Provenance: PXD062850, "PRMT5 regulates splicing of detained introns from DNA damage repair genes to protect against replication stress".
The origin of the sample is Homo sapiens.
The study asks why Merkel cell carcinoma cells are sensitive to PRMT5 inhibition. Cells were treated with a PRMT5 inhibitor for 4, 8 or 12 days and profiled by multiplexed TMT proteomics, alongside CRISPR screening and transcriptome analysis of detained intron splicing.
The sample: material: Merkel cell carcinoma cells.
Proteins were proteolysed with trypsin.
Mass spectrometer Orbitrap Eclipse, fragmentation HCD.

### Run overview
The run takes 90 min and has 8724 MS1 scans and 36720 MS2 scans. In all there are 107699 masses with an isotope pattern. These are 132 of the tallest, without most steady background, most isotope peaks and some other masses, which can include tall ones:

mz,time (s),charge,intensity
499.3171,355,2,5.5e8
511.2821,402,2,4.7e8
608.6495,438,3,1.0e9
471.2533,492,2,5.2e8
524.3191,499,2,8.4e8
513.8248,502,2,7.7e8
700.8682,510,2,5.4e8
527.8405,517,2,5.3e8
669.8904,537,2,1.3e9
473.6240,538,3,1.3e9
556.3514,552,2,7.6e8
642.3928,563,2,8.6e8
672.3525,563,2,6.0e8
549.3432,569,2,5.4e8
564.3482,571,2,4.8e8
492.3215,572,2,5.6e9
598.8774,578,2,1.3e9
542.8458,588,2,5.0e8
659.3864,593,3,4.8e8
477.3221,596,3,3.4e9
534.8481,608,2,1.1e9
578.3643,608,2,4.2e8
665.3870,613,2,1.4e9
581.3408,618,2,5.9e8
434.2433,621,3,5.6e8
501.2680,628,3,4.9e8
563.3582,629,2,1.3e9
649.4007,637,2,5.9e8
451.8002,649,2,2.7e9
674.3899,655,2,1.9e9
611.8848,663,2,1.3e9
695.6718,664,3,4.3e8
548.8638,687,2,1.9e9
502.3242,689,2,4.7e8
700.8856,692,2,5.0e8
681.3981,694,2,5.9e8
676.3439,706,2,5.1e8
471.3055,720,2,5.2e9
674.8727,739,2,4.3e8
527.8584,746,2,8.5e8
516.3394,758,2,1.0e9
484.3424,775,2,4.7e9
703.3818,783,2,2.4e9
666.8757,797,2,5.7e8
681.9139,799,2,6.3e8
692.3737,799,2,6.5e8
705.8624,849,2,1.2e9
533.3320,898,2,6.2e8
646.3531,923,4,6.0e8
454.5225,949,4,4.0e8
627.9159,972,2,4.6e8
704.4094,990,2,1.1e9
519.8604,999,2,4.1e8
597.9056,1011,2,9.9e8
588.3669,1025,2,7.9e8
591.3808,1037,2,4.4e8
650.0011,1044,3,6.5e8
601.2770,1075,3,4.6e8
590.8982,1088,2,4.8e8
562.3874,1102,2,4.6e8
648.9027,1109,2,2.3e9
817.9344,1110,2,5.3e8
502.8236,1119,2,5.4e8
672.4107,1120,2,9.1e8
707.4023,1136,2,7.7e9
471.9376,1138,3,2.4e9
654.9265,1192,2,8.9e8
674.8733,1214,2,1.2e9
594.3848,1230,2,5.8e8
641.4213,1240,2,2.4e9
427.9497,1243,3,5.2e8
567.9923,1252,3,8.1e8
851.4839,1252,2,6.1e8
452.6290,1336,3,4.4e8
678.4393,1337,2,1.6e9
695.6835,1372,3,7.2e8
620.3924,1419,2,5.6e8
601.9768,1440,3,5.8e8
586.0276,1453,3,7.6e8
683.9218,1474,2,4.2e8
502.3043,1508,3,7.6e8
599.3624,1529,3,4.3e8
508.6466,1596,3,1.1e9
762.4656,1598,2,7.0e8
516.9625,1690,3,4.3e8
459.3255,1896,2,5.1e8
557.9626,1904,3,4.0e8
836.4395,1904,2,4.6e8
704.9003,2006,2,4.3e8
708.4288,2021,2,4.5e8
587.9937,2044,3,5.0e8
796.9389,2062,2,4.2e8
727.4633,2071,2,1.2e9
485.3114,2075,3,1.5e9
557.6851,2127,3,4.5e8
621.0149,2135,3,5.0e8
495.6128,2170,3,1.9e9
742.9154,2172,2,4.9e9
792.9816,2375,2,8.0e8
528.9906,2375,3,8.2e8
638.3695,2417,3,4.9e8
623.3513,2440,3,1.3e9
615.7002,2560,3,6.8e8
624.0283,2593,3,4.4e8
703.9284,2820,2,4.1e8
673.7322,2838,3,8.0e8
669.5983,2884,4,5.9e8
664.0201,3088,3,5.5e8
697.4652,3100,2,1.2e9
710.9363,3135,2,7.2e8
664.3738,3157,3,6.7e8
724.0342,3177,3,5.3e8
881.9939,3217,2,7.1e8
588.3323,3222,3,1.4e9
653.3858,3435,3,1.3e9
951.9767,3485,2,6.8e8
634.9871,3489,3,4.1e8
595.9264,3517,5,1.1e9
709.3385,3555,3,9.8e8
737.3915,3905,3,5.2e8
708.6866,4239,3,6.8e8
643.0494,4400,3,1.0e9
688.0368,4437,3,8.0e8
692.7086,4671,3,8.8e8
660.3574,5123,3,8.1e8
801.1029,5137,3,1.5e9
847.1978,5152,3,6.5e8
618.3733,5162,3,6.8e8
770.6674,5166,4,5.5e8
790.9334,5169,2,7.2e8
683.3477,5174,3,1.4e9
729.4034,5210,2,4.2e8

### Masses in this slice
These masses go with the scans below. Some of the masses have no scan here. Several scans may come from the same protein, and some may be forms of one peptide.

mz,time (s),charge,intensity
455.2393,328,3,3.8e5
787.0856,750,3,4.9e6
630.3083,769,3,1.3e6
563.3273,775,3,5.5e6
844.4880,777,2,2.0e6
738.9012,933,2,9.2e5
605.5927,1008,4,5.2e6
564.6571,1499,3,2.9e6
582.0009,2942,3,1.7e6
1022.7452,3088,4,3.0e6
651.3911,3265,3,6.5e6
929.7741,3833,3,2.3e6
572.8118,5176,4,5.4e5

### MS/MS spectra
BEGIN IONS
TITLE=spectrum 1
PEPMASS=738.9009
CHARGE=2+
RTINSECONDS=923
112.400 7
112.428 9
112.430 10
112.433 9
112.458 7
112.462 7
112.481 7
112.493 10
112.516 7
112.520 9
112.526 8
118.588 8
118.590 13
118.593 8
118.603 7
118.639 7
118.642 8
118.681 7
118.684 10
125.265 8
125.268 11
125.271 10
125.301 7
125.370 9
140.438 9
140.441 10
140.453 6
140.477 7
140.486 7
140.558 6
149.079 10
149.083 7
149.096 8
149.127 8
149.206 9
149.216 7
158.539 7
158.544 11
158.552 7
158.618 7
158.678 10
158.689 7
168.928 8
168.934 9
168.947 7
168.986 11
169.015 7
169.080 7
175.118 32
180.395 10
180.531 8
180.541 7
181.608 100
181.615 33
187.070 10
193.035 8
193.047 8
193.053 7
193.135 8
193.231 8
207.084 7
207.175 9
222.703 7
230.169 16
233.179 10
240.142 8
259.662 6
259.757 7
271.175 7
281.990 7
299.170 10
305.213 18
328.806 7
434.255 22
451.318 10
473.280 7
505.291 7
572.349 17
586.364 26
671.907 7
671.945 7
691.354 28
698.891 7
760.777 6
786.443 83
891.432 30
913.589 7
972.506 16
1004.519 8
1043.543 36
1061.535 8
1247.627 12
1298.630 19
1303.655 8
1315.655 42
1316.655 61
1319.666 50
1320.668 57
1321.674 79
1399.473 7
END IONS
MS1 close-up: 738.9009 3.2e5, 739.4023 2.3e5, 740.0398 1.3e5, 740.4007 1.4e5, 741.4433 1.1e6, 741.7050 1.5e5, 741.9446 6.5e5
Leading candidate: (+304.21)-EAADAELGQLR
Estimated confidence: near certain, 99%
Other possibilities: -
From: Golgin subfamily A member 3 (GOLGA3, Q08378)
Identified fragments: 175.12 is y1, 271.18 is y2-NH3, 299.17 is int. LGQ, 305.21 is cleaved tag, 434.26 is b1, 473.28 is y4, 505.29 is b2, 586.36 is y5, 691.35 is b4, 786.44 is y7, 891.43 is b6, 972.51 is y9, 1004.52 is b7, 1043.54 is y10, 1061.54 is b8

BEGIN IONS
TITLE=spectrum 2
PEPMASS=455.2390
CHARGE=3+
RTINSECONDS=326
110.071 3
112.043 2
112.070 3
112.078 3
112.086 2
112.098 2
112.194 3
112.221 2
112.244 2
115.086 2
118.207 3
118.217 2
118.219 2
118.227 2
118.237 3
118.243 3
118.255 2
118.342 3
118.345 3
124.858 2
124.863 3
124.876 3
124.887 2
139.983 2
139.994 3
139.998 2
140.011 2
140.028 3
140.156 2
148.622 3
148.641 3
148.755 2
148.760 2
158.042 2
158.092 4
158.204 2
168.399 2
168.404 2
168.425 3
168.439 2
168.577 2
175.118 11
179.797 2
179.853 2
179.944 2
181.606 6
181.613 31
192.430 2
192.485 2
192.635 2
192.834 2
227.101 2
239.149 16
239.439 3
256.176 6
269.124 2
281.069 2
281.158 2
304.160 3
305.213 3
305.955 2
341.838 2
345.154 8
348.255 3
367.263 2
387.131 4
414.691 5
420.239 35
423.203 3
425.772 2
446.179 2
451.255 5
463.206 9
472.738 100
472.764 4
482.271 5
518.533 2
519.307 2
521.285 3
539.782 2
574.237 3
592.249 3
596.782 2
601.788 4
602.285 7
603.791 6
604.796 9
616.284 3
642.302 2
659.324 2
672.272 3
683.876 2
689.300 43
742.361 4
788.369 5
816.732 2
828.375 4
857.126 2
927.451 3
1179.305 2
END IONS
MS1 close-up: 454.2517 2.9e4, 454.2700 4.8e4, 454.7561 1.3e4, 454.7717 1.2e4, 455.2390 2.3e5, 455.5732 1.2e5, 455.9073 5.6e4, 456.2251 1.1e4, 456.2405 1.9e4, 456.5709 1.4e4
Leading candidate: (+304.21)-DVRPEC(+57.02)QR
Estimated confidence: near certain, 99%
Other possibilities: -
From: E3 ubiquitin-protein ligase UHRF2 (UHRF2, Q96PU4)
Identified fragments: 112.09 is imm(R-NH3), 158.09 is y1-NH3, 175.12 is y1, 227.10 is int. PE, 256.18 is int. VR, 305.21 is cleaved tag, 345.15 is y5++, 387.13 is int. PEC(+57.02), 414.69 is y6-NH3++, 420.24 is b1, 423.20 is y6++, 446.18 is y3-NH3, 451.26 is b5++, 463.21 is y3, 472.74 is y7++, 482.27 is int. VRPE, 519.31 is b2, 574.24 is y4-H2O, 592.25 is y4, 672.27 is y5-NH3, 689.30 is y5, 828.38 is y6-NH3

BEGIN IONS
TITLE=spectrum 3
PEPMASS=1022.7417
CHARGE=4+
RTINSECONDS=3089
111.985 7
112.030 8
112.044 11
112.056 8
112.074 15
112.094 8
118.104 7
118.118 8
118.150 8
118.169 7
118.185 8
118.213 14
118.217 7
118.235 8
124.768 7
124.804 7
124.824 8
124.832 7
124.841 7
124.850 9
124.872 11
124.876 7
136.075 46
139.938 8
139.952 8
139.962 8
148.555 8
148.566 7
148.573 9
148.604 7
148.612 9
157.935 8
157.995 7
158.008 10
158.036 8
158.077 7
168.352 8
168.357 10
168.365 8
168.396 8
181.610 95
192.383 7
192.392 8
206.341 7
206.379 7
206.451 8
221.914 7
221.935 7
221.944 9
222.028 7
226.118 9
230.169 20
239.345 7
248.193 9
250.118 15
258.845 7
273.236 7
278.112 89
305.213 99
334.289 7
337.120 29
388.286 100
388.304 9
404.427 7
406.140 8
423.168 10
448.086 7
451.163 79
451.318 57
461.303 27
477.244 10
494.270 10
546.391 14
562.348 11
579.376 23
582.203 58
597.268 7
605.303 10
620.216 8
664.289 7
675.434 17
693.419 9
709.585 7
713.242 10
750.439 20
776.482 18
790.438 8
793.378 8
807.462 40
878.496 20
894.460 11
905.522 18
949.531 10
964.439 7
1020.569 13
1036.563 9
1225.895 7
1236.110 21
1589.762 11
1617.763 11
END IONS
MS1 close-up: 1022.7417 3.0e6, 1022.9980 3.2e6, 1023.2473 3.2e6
Leading candidate: (+42.01)-MYNMMETELK(+304.21)PPGPQQTSGGGGGNSTAAAAGGNQK(+304.21)
Estimated confidence: very likely, 90%
Other possibilities: -
From: Transcription factor SOX-2 (SOX2, P48431)
Identified fragments: 136.08 is imm(Y), 305.21 is cleaved tag, 337.12 is b2, 423.17 is a3, 451.16 is b3, 451.32 is y1, 477.24 is int. PPGPQ, 562.35 is y2-NH3, 579.38 is y2, 582.20 is b4, 605.30 is int. PPGPQQ, 675.43 is int. ELK(+304.21), 693.42 is y3, 713.24 is b5, 750.44 is y4, 776.48 is int. TELK(+304.21), 790.44 is y5-NH3, 807.46 is y5, 878.50 is y6, 949.53 is y7, 1020.57 is y8, 1236.11 is y25++, 1589.76 is a10, 1617.76 is b10

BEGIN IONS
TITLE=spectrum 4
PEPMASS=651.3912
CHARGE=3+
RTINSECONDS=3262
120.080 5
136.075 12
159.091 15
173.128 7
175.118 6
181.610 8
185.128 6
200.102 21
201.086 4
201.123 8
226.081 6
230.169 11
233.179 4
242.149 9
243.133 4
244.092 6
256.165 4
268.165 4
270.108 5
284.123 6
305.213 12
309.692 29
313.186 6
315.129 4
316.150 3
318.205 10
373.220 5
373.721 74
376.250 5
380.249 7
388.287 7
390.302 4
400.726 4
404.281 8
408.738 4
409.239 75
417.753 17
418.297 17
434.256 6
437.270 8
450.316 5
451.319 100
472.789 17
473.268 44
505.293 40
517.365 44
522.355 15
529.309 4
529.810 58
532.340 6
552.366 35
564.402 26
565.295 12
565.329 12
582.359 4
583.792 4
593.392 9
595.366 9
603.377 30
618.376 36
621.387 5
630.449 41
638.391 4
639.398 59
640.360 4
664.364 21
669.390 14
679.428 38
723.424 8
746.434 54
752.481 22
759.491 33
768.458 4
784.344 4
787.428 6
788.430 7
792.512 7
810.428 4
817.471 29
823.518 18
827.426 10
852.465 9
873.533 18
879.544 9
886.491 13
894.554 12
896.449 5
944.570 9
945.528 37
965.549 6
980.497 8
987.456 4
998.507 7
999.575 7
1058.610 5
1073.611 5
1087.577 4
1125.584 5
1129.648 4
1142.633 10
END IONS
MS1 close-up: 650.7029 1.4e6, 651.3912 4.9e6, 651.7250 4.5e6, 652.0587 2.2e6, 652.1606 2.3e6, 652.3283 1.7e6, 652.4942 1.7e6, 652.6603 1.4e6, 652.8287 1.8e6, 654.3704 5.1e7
Leading candidate: (+304.21)-AELQAQLAALSTK(+304.21)
Estimated confidence: near certain, 99%
Other possibilities: -
From: Golgin subfamily A member 3 (GOLGA3, Q08378)
Identified fragments: 256.17 is int. LAA, 305.21 is cleaved tag, 313.19 is int. LQA, 376.25 is b1, 451.32 is y1, 505.29 is b2, 552.37 is y2, 618.38 is b3, 621.39 is y3-H2O, 639.40 is y3, 746.43 is b4, 752.48 is y4, 817.47 is b5, 823.52 is y5, 894.55 is y6, 945.53 is b6, 1058.61 is b7, 1129.65 is b8

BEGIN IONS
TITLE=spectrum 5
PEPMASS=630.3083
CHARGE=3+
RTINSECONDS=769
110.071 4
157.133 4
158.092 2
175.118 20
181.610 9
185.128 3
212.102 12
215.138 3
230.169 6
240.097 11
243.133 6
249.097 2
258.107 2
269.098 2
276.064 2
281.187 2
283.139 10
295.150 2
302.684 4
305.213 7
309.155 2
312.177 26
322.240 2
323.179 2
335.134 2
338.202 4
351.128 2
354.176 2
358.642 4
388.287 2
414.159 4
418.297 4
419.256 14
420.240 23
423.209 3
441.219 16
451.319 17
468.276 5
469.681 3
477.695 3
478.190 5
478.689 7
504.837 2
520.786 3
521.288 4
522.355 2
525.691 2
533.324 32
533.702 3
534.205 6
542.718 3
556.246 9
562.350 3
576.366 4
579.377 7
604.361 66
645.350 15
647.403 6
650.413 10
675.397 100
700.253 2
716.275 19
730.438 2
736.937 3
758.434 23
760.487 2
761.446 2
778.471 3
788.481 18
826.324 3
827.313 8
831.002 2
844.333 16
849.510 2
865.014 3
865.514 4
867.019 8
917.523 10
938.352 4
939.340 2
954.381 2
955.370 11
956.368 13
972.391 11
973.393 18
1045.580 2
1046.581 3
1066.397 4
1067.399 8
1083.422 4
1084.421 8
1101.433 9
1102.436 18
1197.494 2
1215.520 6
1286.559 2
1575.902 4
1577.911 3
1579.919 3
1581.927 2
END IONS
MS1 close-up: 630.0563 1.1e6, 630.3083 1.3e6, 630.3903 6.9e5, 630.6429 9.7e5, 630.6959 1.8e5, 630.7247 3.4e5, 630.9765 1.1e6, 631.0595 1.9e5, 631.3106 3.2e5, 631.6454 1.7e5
Leading candidate: (+304.21)-DLAALEQQC(+57.02)DEHR
Estimated confidence: near certain, 99%
Other possibilities: -
From: Glucocorticoid modulatory element-binding protein 2 (GMEB2, Q9UKD1)
Identified fragments: 110.07 is imm(H), 157.13 is int. LA-CO, 158.09 is y1-NH3, 175.12 is y1, 185.13 is int. LA, 215.14 is int. LE-CO, 240.10 is int. EQ-H2O, 243.13 is int. LE, 258.11 is int. EQ, 276.06 is int. C(+57.02)D, 295.15 is y2-NH3, 305.21 is cleaved tag, 312.18 is y2, 358.64 is y5++, 414.16 is y6-NH3++, 420.24 is b1, 423.21 is y3-H2O, 441.22 is y3, 477.70 is y7-H2O++, 478.19 is y7-NH3++, 533.32 is b2, 556.25 is y4, 576.37 is a3, 604.36 is b3, 647.40 is a4, 675.40 is b4, 716.28 is y5, 760.49 is a5, 788.48 is b5, 826.32 is y6-H2O, 827.31 is y6-NH3, 844.33 is y6, 917.52 is b6, 954.38 is y7-H2O, 955.37 is y7-NH3, 956.37 is y7-NH3 M+1, 972.39 is y7, 1045.58 is b7, 1046.58 is b7 M+1, 1083.42 is y8-H2O, 1101.43 is y8, 1197.49 is y9-NH3

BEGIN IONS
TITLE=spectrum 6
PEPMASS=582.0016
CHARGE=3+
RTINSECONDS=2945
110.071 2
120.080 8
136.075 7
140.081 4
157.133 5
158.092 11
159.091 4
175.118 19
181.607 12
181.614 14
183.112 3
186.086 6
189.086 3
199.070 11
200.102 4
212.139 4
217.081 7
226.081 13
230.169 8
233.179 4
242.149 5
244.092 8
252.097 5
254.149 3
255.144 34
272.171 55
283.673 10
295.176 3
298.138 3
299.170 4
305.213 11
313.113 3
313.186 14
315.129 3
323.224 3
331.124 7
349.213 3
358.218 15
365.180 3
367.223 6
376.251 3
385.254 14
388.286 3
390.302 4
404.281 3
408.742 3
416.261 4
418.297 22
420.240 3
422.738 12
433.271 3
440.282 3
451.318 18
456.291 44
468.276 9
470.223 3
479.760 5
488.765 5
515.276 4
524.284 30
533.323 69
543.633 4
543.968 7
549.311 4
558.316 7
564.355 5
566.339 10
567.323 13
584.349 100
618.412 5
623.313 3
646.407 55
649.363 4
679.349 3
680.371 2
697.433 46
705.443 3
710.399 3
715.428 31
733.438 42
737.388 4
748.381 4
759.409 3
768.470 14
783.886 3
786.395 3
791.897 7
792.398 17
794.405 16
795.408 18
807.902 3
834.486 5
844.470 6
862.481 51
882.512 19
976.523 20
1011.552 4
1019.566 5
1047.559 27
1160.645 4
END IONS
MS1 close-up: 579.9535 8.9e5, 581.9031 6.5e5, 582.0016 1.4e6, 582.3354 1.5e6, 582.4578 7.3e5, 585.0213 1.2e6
Leading candidate: (+304.21)-LDLSENAIQAIPR
Estimated confidence: near certain, 99%
Other possibilities: -
From: Slit homolog 1 protein (SLIT1, O75093)
Identified fragments: 158.09 is y1-NH3, 175.12 is y1, 186.09 is int. NA, 189.09 is int. SE-CO, 199.07 is int. SE-H2O, 200.10 is int. QA, 217.08 is int. SE, 226.08 is int. EN-H2O, 242.15 is int. IQ, 244.09 is int. EN, 255.14 is y2-NH3, 272.17 is y2, 299.17 is int. NAI, 305.21 is cleaved tag, 313.11 is int. SEN-H2O, 313.19 is int. AIQ, 315.13 is int. ENA, 331.12 is int. SEN, 385.25 is y3, 390.30 is a1, 418.30 is b1, 456.29 is y4, 533.32 is b2, 567.32 is y5-NH3, 584.35 is y5, 618.41 is a3, 646.41 is b3, 697.43 is y6, 705.44 is a4, 715.43 is b4-H2O, 733.44 is b4, 768.47 is y7, 834.49 is a5, 844.47 is b5-H2O, 862.48 is b5, 882.51 is y8, 976.52 is b6, 1011.55 is y9, 1019.57 is a7, 1047.56 is b7, 1160.65 is b8

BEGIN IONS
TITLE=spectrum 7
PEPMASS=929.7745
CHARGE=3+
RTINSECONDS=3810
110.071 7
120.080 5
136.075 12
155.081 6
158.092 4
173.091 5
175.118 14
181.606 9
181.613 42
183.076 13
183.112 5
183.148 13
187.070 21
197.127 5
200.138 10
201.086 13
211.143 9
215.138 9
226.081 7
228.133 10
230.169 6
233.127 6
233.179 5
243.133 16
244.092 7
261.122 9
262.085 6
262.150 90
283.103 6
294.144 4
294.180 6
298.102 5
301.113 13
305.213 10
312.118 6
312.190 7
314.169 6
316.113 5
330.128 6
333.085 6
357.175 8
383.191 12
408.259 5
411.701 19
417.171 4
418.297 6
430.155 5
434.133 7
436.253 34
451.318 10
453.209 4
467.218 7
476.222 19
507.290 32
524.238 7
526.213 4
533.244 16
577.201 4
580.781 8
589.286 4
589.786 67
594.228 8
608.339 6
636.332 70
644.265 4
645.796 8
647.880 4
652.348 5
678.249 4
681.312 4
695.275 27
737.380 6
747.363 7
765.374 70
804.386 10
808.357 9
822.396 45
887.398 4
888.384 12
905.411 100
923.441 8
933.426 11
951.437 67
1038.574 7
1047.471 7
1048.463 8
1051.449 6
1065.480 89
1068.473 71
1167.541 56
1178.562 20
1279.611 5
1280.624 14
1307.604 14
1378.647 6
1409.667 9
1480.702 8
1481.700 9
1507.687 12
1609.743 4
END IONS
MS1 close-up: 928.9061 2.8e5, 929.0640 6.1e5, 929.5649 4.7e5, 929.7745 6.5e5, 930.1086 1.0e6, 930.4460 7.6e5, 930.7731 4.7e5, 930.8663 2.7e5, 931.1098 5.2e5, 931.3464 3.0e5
Leading candidate: (+304.21)-MAEEGENLEAEIVYPITC(+57.02)GDSR
Estimated confidence: near certain, 99%
Other possibilities: -
From: Glucocorticoid modulatory element-binding protein 2 (GMEB2, Q9UKD1)
Identified fragments: 136.08 is imm(Y), 158.09 is y1-NH3, 173.09 is int. AE-CO, 175.12 is y1, 183.08 is int. AE-H2O, 183.15 is int. PI-CO, 187.07 is int. EG, 197.13 is int. IT-H2O, 200.14 is int. NL-CO, 201.09 is int. AE, 211.14 is int. PI, 215.14 is int. IT, 226.08 is int. EN-H2O, 228.13 is int. NL, 233.13 is int. YP-CO, 243.13 is int. LE, 244.09 is int. EN, 261.12 is int. YP, 262.09 is int. TC(+57.02), 262.15 is y2, 283.10 is int. GEN-H2O, 294.18 is int. PIT-H2O, 298.10 is int. EEG-H2O, 301.11 is int. GEN, 305.21 is cleaved tag, 312.12 is int. AEE-H2O, 312.19 is int. PIT, 314.17 is int. LEA, 316.11 is int. EEG, 330.13 is int. AEE, 333.09 is int. C(+57.02)GD, 357.18 is int. ENL, 408.26 is a1, 417.17 is y4-NH3, 430.16 is int. EGEN, 434.13 is int. TC(+57.02)GD, 436.25 is b1, 453.21 is y8++, 507.29 is b2, 577.20 is y5-NH3, 594.23 is y5, 608.34 is a3, 636.33 is b3, 644.27 is int. PITC(+57.02)GD, 678.25 is y6-NH3, 695.28 is y6, 737.38 is a4, 747.36 is b4-H2O, 765.37 is b4, 804.39 is b5-H2O, 808.36 is y7, 822.40 is b5, 887.40 is y8-H2O, 888.38 is y8-NH3, 905.41 is y8, 923.44 is a6, 933.43 is b6-H2O, 951.44 is b6, 1047.47 is b7-H2O, 1048.46 is b7-NH3, 1051.45 is y9-NH3, 1065.48 is b7, 1068.47 is y9, 1167.54 is y10, 1178.56 is b8, 1279.61 is a9, 1280.62 is y11, 1307.60 is b9, 1378.65 is b10, 1409.67 is y12, 1480.70 is y13, 1481.70 is y13 M+1, 1507.69 is b11, 1609.74 is y14

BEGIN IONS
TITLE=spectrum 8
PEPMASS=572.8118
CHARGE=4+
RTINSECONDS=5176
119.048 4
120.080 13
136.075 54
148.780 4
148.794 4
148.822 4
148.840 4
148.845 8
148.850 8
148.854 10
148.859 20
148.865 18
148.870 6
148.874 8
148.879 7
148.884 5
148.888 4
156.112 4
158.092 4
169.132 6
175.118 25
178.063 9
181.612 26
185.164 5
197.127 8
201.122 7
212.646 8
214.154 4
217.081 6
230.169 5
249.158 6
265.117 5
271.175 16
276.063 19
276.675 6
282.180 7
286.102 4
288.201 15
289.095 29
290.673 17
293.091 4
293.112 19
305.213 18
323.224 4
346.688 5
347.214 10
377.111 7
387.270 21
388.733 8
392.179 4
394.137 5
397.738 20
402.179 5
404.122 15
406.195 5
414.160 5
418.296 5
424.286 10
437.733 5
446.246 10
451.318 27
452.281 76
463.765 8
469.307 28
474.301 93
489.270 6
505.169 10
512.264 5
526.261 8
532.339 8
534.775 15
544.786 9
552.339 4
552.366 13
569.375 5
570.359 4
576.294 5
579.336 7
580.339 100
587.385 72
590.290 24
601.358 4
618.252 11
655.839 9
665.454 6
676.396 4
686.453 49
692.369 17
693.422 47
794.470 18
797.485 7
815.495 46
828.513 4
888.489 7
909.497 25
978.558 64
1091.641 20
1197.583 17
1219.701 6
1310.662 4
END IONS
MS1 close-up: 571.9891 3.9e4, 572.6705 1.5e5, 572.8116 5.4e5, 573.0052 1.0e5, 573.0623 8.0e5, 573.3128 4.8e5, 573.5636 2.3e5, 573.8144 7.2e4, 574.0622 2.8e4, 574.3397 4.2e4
Leading candidate: (+304.21)-FQLTDC(+57.02)QIYEVLSVIR
Estimated confidence: near certain, 99%
Other possibilities: -
From: Dihydropyrimidinase-related protein 2 (DPYSL2, Q16555)
Identified fragments: 120.08 is imm(F), 136.08 is imm(Y), 158.09 is y1-NH3, 175.12 is y1, 201.12 is int. LS, 217.08 is int. TD, 265.12 is int. YE-CO, 271.18 is y2-NH3, 276.06 is int. DC(+57.02), 288.20 is y2, 289.10 is int. C(+57.02)Q, 293.11 is int. YE, 305.21 is cleaved tag, 377.11 is int. TDC(+57.02), 387.27 is y3, 392.18 is int. YEV, 402.18 is int. C(+57.02)QI, 404.12 is int. DC(+57.02)Q, 406.20 is int. IYE, 424.29 is a1, 452.28 is b1, 474.30 is y4, 505.17 is int. TDC(+57.02)Q, 552.34 is a2, 569.38 is y5-H2O, 570.36 is y5-NH3, 580.34 is b2, 587.39 is y5, 676.40 is b3-NH3, 686.45 is y6, 693.42 is b3, 794.47 is b4, 797.49 is y7-H2O, 815.50 is y7, 909.50 is b5, 978.56 is y8, 1091.64 is y9, 1197.58 is b7, 1219.70 is y10, 1310.66 is b8

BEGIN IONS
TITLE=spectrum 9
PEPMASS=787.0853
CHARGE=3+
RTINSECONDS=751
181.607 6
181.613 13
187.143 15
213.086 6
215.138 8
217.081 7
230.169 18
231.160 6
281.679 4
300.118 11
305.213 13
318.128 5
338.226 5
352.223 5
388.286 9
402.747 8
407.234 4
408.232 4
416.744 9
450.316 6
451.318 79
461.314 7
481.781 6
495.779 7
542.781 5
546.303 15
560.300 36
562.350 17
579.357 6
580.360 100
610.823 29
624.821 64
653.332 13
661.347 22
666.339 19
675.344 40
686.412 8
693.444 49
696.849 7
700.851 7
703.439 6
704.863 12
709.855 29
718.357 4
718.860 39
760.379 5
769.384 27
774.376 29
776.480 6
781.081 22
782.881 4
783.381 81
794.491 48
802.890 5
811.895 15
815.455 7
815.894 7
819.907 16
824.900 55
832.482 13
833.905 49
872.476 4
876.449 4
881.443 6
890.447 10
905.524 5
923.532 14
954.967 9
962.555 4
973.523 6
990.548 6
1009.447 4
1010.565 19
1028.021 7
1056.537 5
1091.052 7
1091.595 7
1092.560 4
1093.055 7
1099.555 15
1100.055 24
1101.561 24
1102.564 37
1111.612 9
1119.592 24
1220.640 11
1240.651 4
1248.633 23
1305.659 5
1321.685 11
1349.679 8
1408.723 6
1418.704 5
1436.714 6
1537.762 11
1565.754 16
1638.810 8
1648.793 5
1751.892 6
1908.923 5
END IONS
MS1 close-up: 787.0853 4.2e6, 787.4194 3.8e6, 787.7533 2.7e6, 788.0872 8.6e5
Leading candidate: (+304.21)-RLEEGTEETSETLEK(+304.21)
Estimated confidence: near certain, 99%
Other possibilities: -
From: Golgin subfamily A member 3 (GOLGA3, Q08378)
Identified fragments: 187.14 is int. TL-CO, 215.14 is int. TL, 217.08 is int. SE, 231.16 is b1++, 281.68 is y2-H2O++, 300.12 is int. ETS-H2O, 305.21 is cleaved tag, 318.13 is int. ETS, 352.22 is b3++, 408.23 is b4-NH3++, 416.74 is b4++, 451.32 is y1, 461.31 is b1, 495.78 is b6++, 560.30 is b7++, 562.35 is y2-H2O, 580.36 is y2, 624.82 is b8++, 666.34 is b9-H2O++, 675.34 is b9++, 686.41 is b3-NH3, 693.44 is y3, 703.44 is b3, 709.86 is b10-H2O++, 718.86 is b10++, 774.38 is b11-H2O++, 776.48 is y4-H2O, 781.08 is p-H2O+++, 783.38 is b11++, 794.49 is y4, 815.46 is b4-NH3, 819.91 is y12-H2O++, 824.90 is b12-H2O++, 832.48 is b4, 833.91 is b12++, 872.48 is b5-NH3, 881.44 is b13-H2O++, 890.45 is b13++, 905.52 is y5-H2O, 923.53 is y5, 954.97 is b14++, 962.56 is a6, 973.52 is b6-NH3, 990.55 is b6, 1010.57 is y6, 1091.60 is a7, 1102.56 is b7-NH3, 1111.61 is y7, 1119.59 is b7, 1220.64 is a8, 1240.65 is y8, 1248.63 is b8, 1321.69 is a9, 1349.68 is b9, 1408.72 is a10, 1418.70 is b10-H2O, 1436.71 is b10, 1537.76 is a11, 1565.75 is b11, 1638.81 is y12-H2O, 1648.79 is b12-H2O, 1908.92 is b14

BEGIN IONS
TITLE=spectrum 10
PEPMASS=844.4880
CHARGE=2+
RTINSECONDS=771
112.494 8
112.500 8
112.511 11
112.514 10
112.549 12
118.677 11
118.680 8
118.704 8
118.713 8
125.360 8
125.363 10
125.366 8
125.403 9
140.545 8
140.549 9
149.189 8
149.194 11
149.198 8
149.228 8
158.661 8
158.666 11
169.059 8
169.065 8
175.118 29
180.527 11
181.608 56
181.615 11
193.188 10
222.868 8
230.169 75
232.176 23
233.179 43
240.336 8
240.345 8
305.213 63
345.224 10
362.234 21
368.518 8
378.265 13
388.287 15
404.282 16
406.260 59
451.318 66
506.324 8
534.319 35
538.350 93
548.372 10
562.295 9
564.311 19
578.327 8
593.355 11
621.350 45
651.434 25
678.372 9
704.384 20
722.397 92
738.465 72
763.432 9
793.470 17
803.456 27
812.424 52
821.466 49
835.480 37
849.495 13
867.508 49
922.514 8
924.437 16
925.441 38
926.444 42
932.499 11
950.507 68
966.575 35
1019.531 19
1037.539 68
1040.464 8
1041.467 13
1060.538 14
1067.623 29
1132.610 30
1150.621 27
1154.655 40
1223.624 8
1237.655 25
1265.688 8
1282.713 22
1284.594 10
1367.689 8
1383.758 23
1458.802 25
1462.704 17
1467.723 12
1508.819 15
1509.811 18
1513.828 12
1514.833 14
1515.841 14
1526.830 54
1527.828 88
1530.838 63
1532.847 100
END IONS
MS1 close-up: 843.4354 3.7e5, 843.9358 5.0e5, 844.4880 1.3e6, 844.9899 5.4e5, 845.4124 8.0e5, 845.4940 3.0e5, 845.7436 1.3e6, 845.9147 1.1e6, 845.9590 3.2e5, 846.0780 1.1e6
Leading candidate: (+304.21)-TQSTVESLSK(+304.21)
Estimated confidence: near certain, 99%
Other possibilities: -
From: Glycerol kinase 3 (GK3, Q14409) (or a close relative)
Identified fragments: 305.21 is cleaved tag, 378.27 is a1, 406.26 is b1, 451.32 is y1, 506.32 is a2, 534.32 is b2, 538.35 is y2, 593.36 is a3, 621.35 is b3, 651.43 is y3, 704.38 is b4-H2O, 722.40 is b4, 738.47 is y4, 793.47 is a5, 803.46 is b5-H2O, 821.47 is b5, 835.48 is p-H2O++, 849.50 is y5-H2O, 867.51 is y5, 922.51 is a6, 932.50 is b6-H2O, 950.51 is b6, 966.58 is y6, 1019.53 is b7-H2O, 1037.54 is b7, 1067.62 is y7, 1132.61 is b8-H2O, 1150.62 is b8, 1154.66 is y8, 1237.66 is b9, 1265.69 is y9-NH3, 1282.71 is y9

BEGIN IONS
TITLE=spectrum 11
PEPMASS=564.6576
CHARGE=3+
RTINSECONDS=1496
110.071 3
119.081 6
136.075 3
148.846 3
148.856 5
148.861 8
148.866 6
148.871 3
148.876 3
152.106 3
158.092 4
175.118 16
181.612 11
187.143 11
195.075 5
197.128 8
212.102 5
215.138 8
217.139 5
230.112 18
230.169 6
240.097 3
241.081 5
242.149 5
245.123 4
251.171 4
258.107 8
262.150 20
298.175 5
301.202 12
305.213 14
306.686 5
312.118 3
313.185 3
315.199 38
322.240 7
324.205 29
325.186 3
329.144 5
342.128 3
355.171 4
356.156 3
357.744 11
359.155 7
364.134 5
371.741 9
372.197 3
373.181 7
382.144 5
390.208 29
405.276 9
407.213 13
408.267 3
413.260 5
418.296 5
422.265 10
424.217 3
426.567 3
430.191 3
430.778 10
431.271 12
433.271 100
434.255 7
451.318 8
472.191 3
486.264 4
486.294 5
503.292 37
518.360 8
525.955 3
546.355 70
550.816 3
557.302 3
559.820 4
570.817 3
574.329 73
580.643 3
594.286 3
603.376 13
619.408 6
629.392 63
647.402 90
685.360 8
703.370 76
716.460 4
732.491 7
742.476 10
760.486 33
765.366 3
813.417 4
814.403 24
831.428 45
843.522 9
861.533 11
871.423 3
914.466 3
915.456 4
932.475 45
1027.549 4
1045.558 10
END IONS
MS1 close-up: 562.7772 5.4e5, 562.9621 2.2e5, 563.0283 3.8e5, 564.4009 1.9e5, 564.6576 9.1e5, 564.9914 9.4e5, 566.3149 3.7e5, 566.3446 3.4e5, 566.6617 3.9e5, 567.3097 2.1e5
Leading candidate: (+304.21)-QLTLTQEALQSR
Estimated confidence: near certain, 99%
Other possibilities: -
From: Golgin subfamily A member 3 (GOLGA3, Q08378)
Identified fragments: 158.09 is y1-NH3, 175.12 is y1, 187.14 is int. LT-CO, 197.13 is int. LT-H2O, 212.10 is int. TQ-H2O, 215.14 is int. LT, 230.11 is int. TQ, 240.10 is int. QE-H2O, 242.15 is int. LQ, 245.12 is y2-NH3, 258.11 is int. QE, 262.15 is y2, 305.21 is cleaved tag, 313.19 is int. ALQ, 329.14 is int. QEA, 359.16 is int. TQE, 372.20 is y3-H2O, 373.18 is y3-NH3, 390.21 is y3, 405.28 is a1, 407.21 is y7-H2O++, 430.19 is int. TQEA, 433.27 is b1, 486.26 is y4-NH3, 503.29 is y4, 518.36 is a2, 546.36 is b2, 557.30 is y5-NH3, 574.33 is y5, 619.41 is a3, 629.39 is b3-H2O, 647.40 is b3, 685.36 is y6-H2O, 703.37 is y6, 732.49 is a4, 742.48 is b4-H2O, 760.49 is b4, 813.42 is y7-H2O, 814.40 is y7-NH3, 831.43 is y7, 843.52 is b5-H2O, 861.53 is b5, 914.47 is y8-H2O, 915.46 is y8-NH3, 932.48 is y8, 1027.55 is y9-H2O, 1045.56 is y9

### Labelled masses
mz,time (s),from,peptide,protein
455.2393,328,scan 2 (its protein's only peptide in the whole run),(+304.21)-DVRPEC(+57.02)QR,UHRF2 (rests on one peptide)
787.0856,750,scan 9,(+304.21)-RLEEGTEETSETLEK(+304.21),GOLGA3
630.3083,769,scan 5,(+304.21)-DLAALEQQC(+57.02)DEHR,GMEB2
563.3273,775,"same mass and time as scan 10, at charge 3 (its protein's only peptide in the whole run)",(+304.21)-TQSTVESLSK(+304.21),GK3 (or a close relative) (rests on one peptide)
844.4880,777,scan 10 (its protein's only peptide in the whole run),(+304.21)-TQSTVESLSK(+304.21),GK3 (or a close relative) (rests on one peptide)
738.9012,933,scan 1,(+304.21)-EAADAELGQLR,GOLGA3
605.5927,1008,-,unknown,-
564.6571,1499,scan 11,(+304.21)-QLTLTQEALQSR,GOLGA3
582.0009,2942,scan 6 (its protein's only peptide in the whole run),(+304.21)-LDLSENAIQAIPR,SLIT1 (rests on one peptide)
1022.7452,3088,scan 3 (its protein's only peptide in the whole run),(+42.01)-MYNMMETELK(+304.21)PPGPQQTSGGGGGNSTAAAAGGNQK(+304.21),SOX2 (rests on one peptide)
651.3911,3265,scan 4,(+304.21)-AELQAQLAALSTK(+304.21),GOLGA3
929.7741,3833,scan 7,(+304.21)-MAEEGENLEAEIVYPITC(+57.02)GDSR,GMEB2
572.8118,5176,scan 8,(+304.21)-FQLTDC(+57.02)QIYEVLSVIR,DPYSL2

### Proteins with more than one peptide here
- Scans 1, 4, 9 and 11: 4 peptides of Golgin subfamily A member 3 (GOLGA3, Q08378). These scans cover residues 436-448, 725-736, 798-812 and 1018-1028 of its 1498 residues.
- Scans 5 and 7: 2 peptides of Glucocorticoid modulatory element-binding protein 2 (GMEB2, Q9UKD1). These scans cover residues 79-100 and 315-327 of its 530 residues.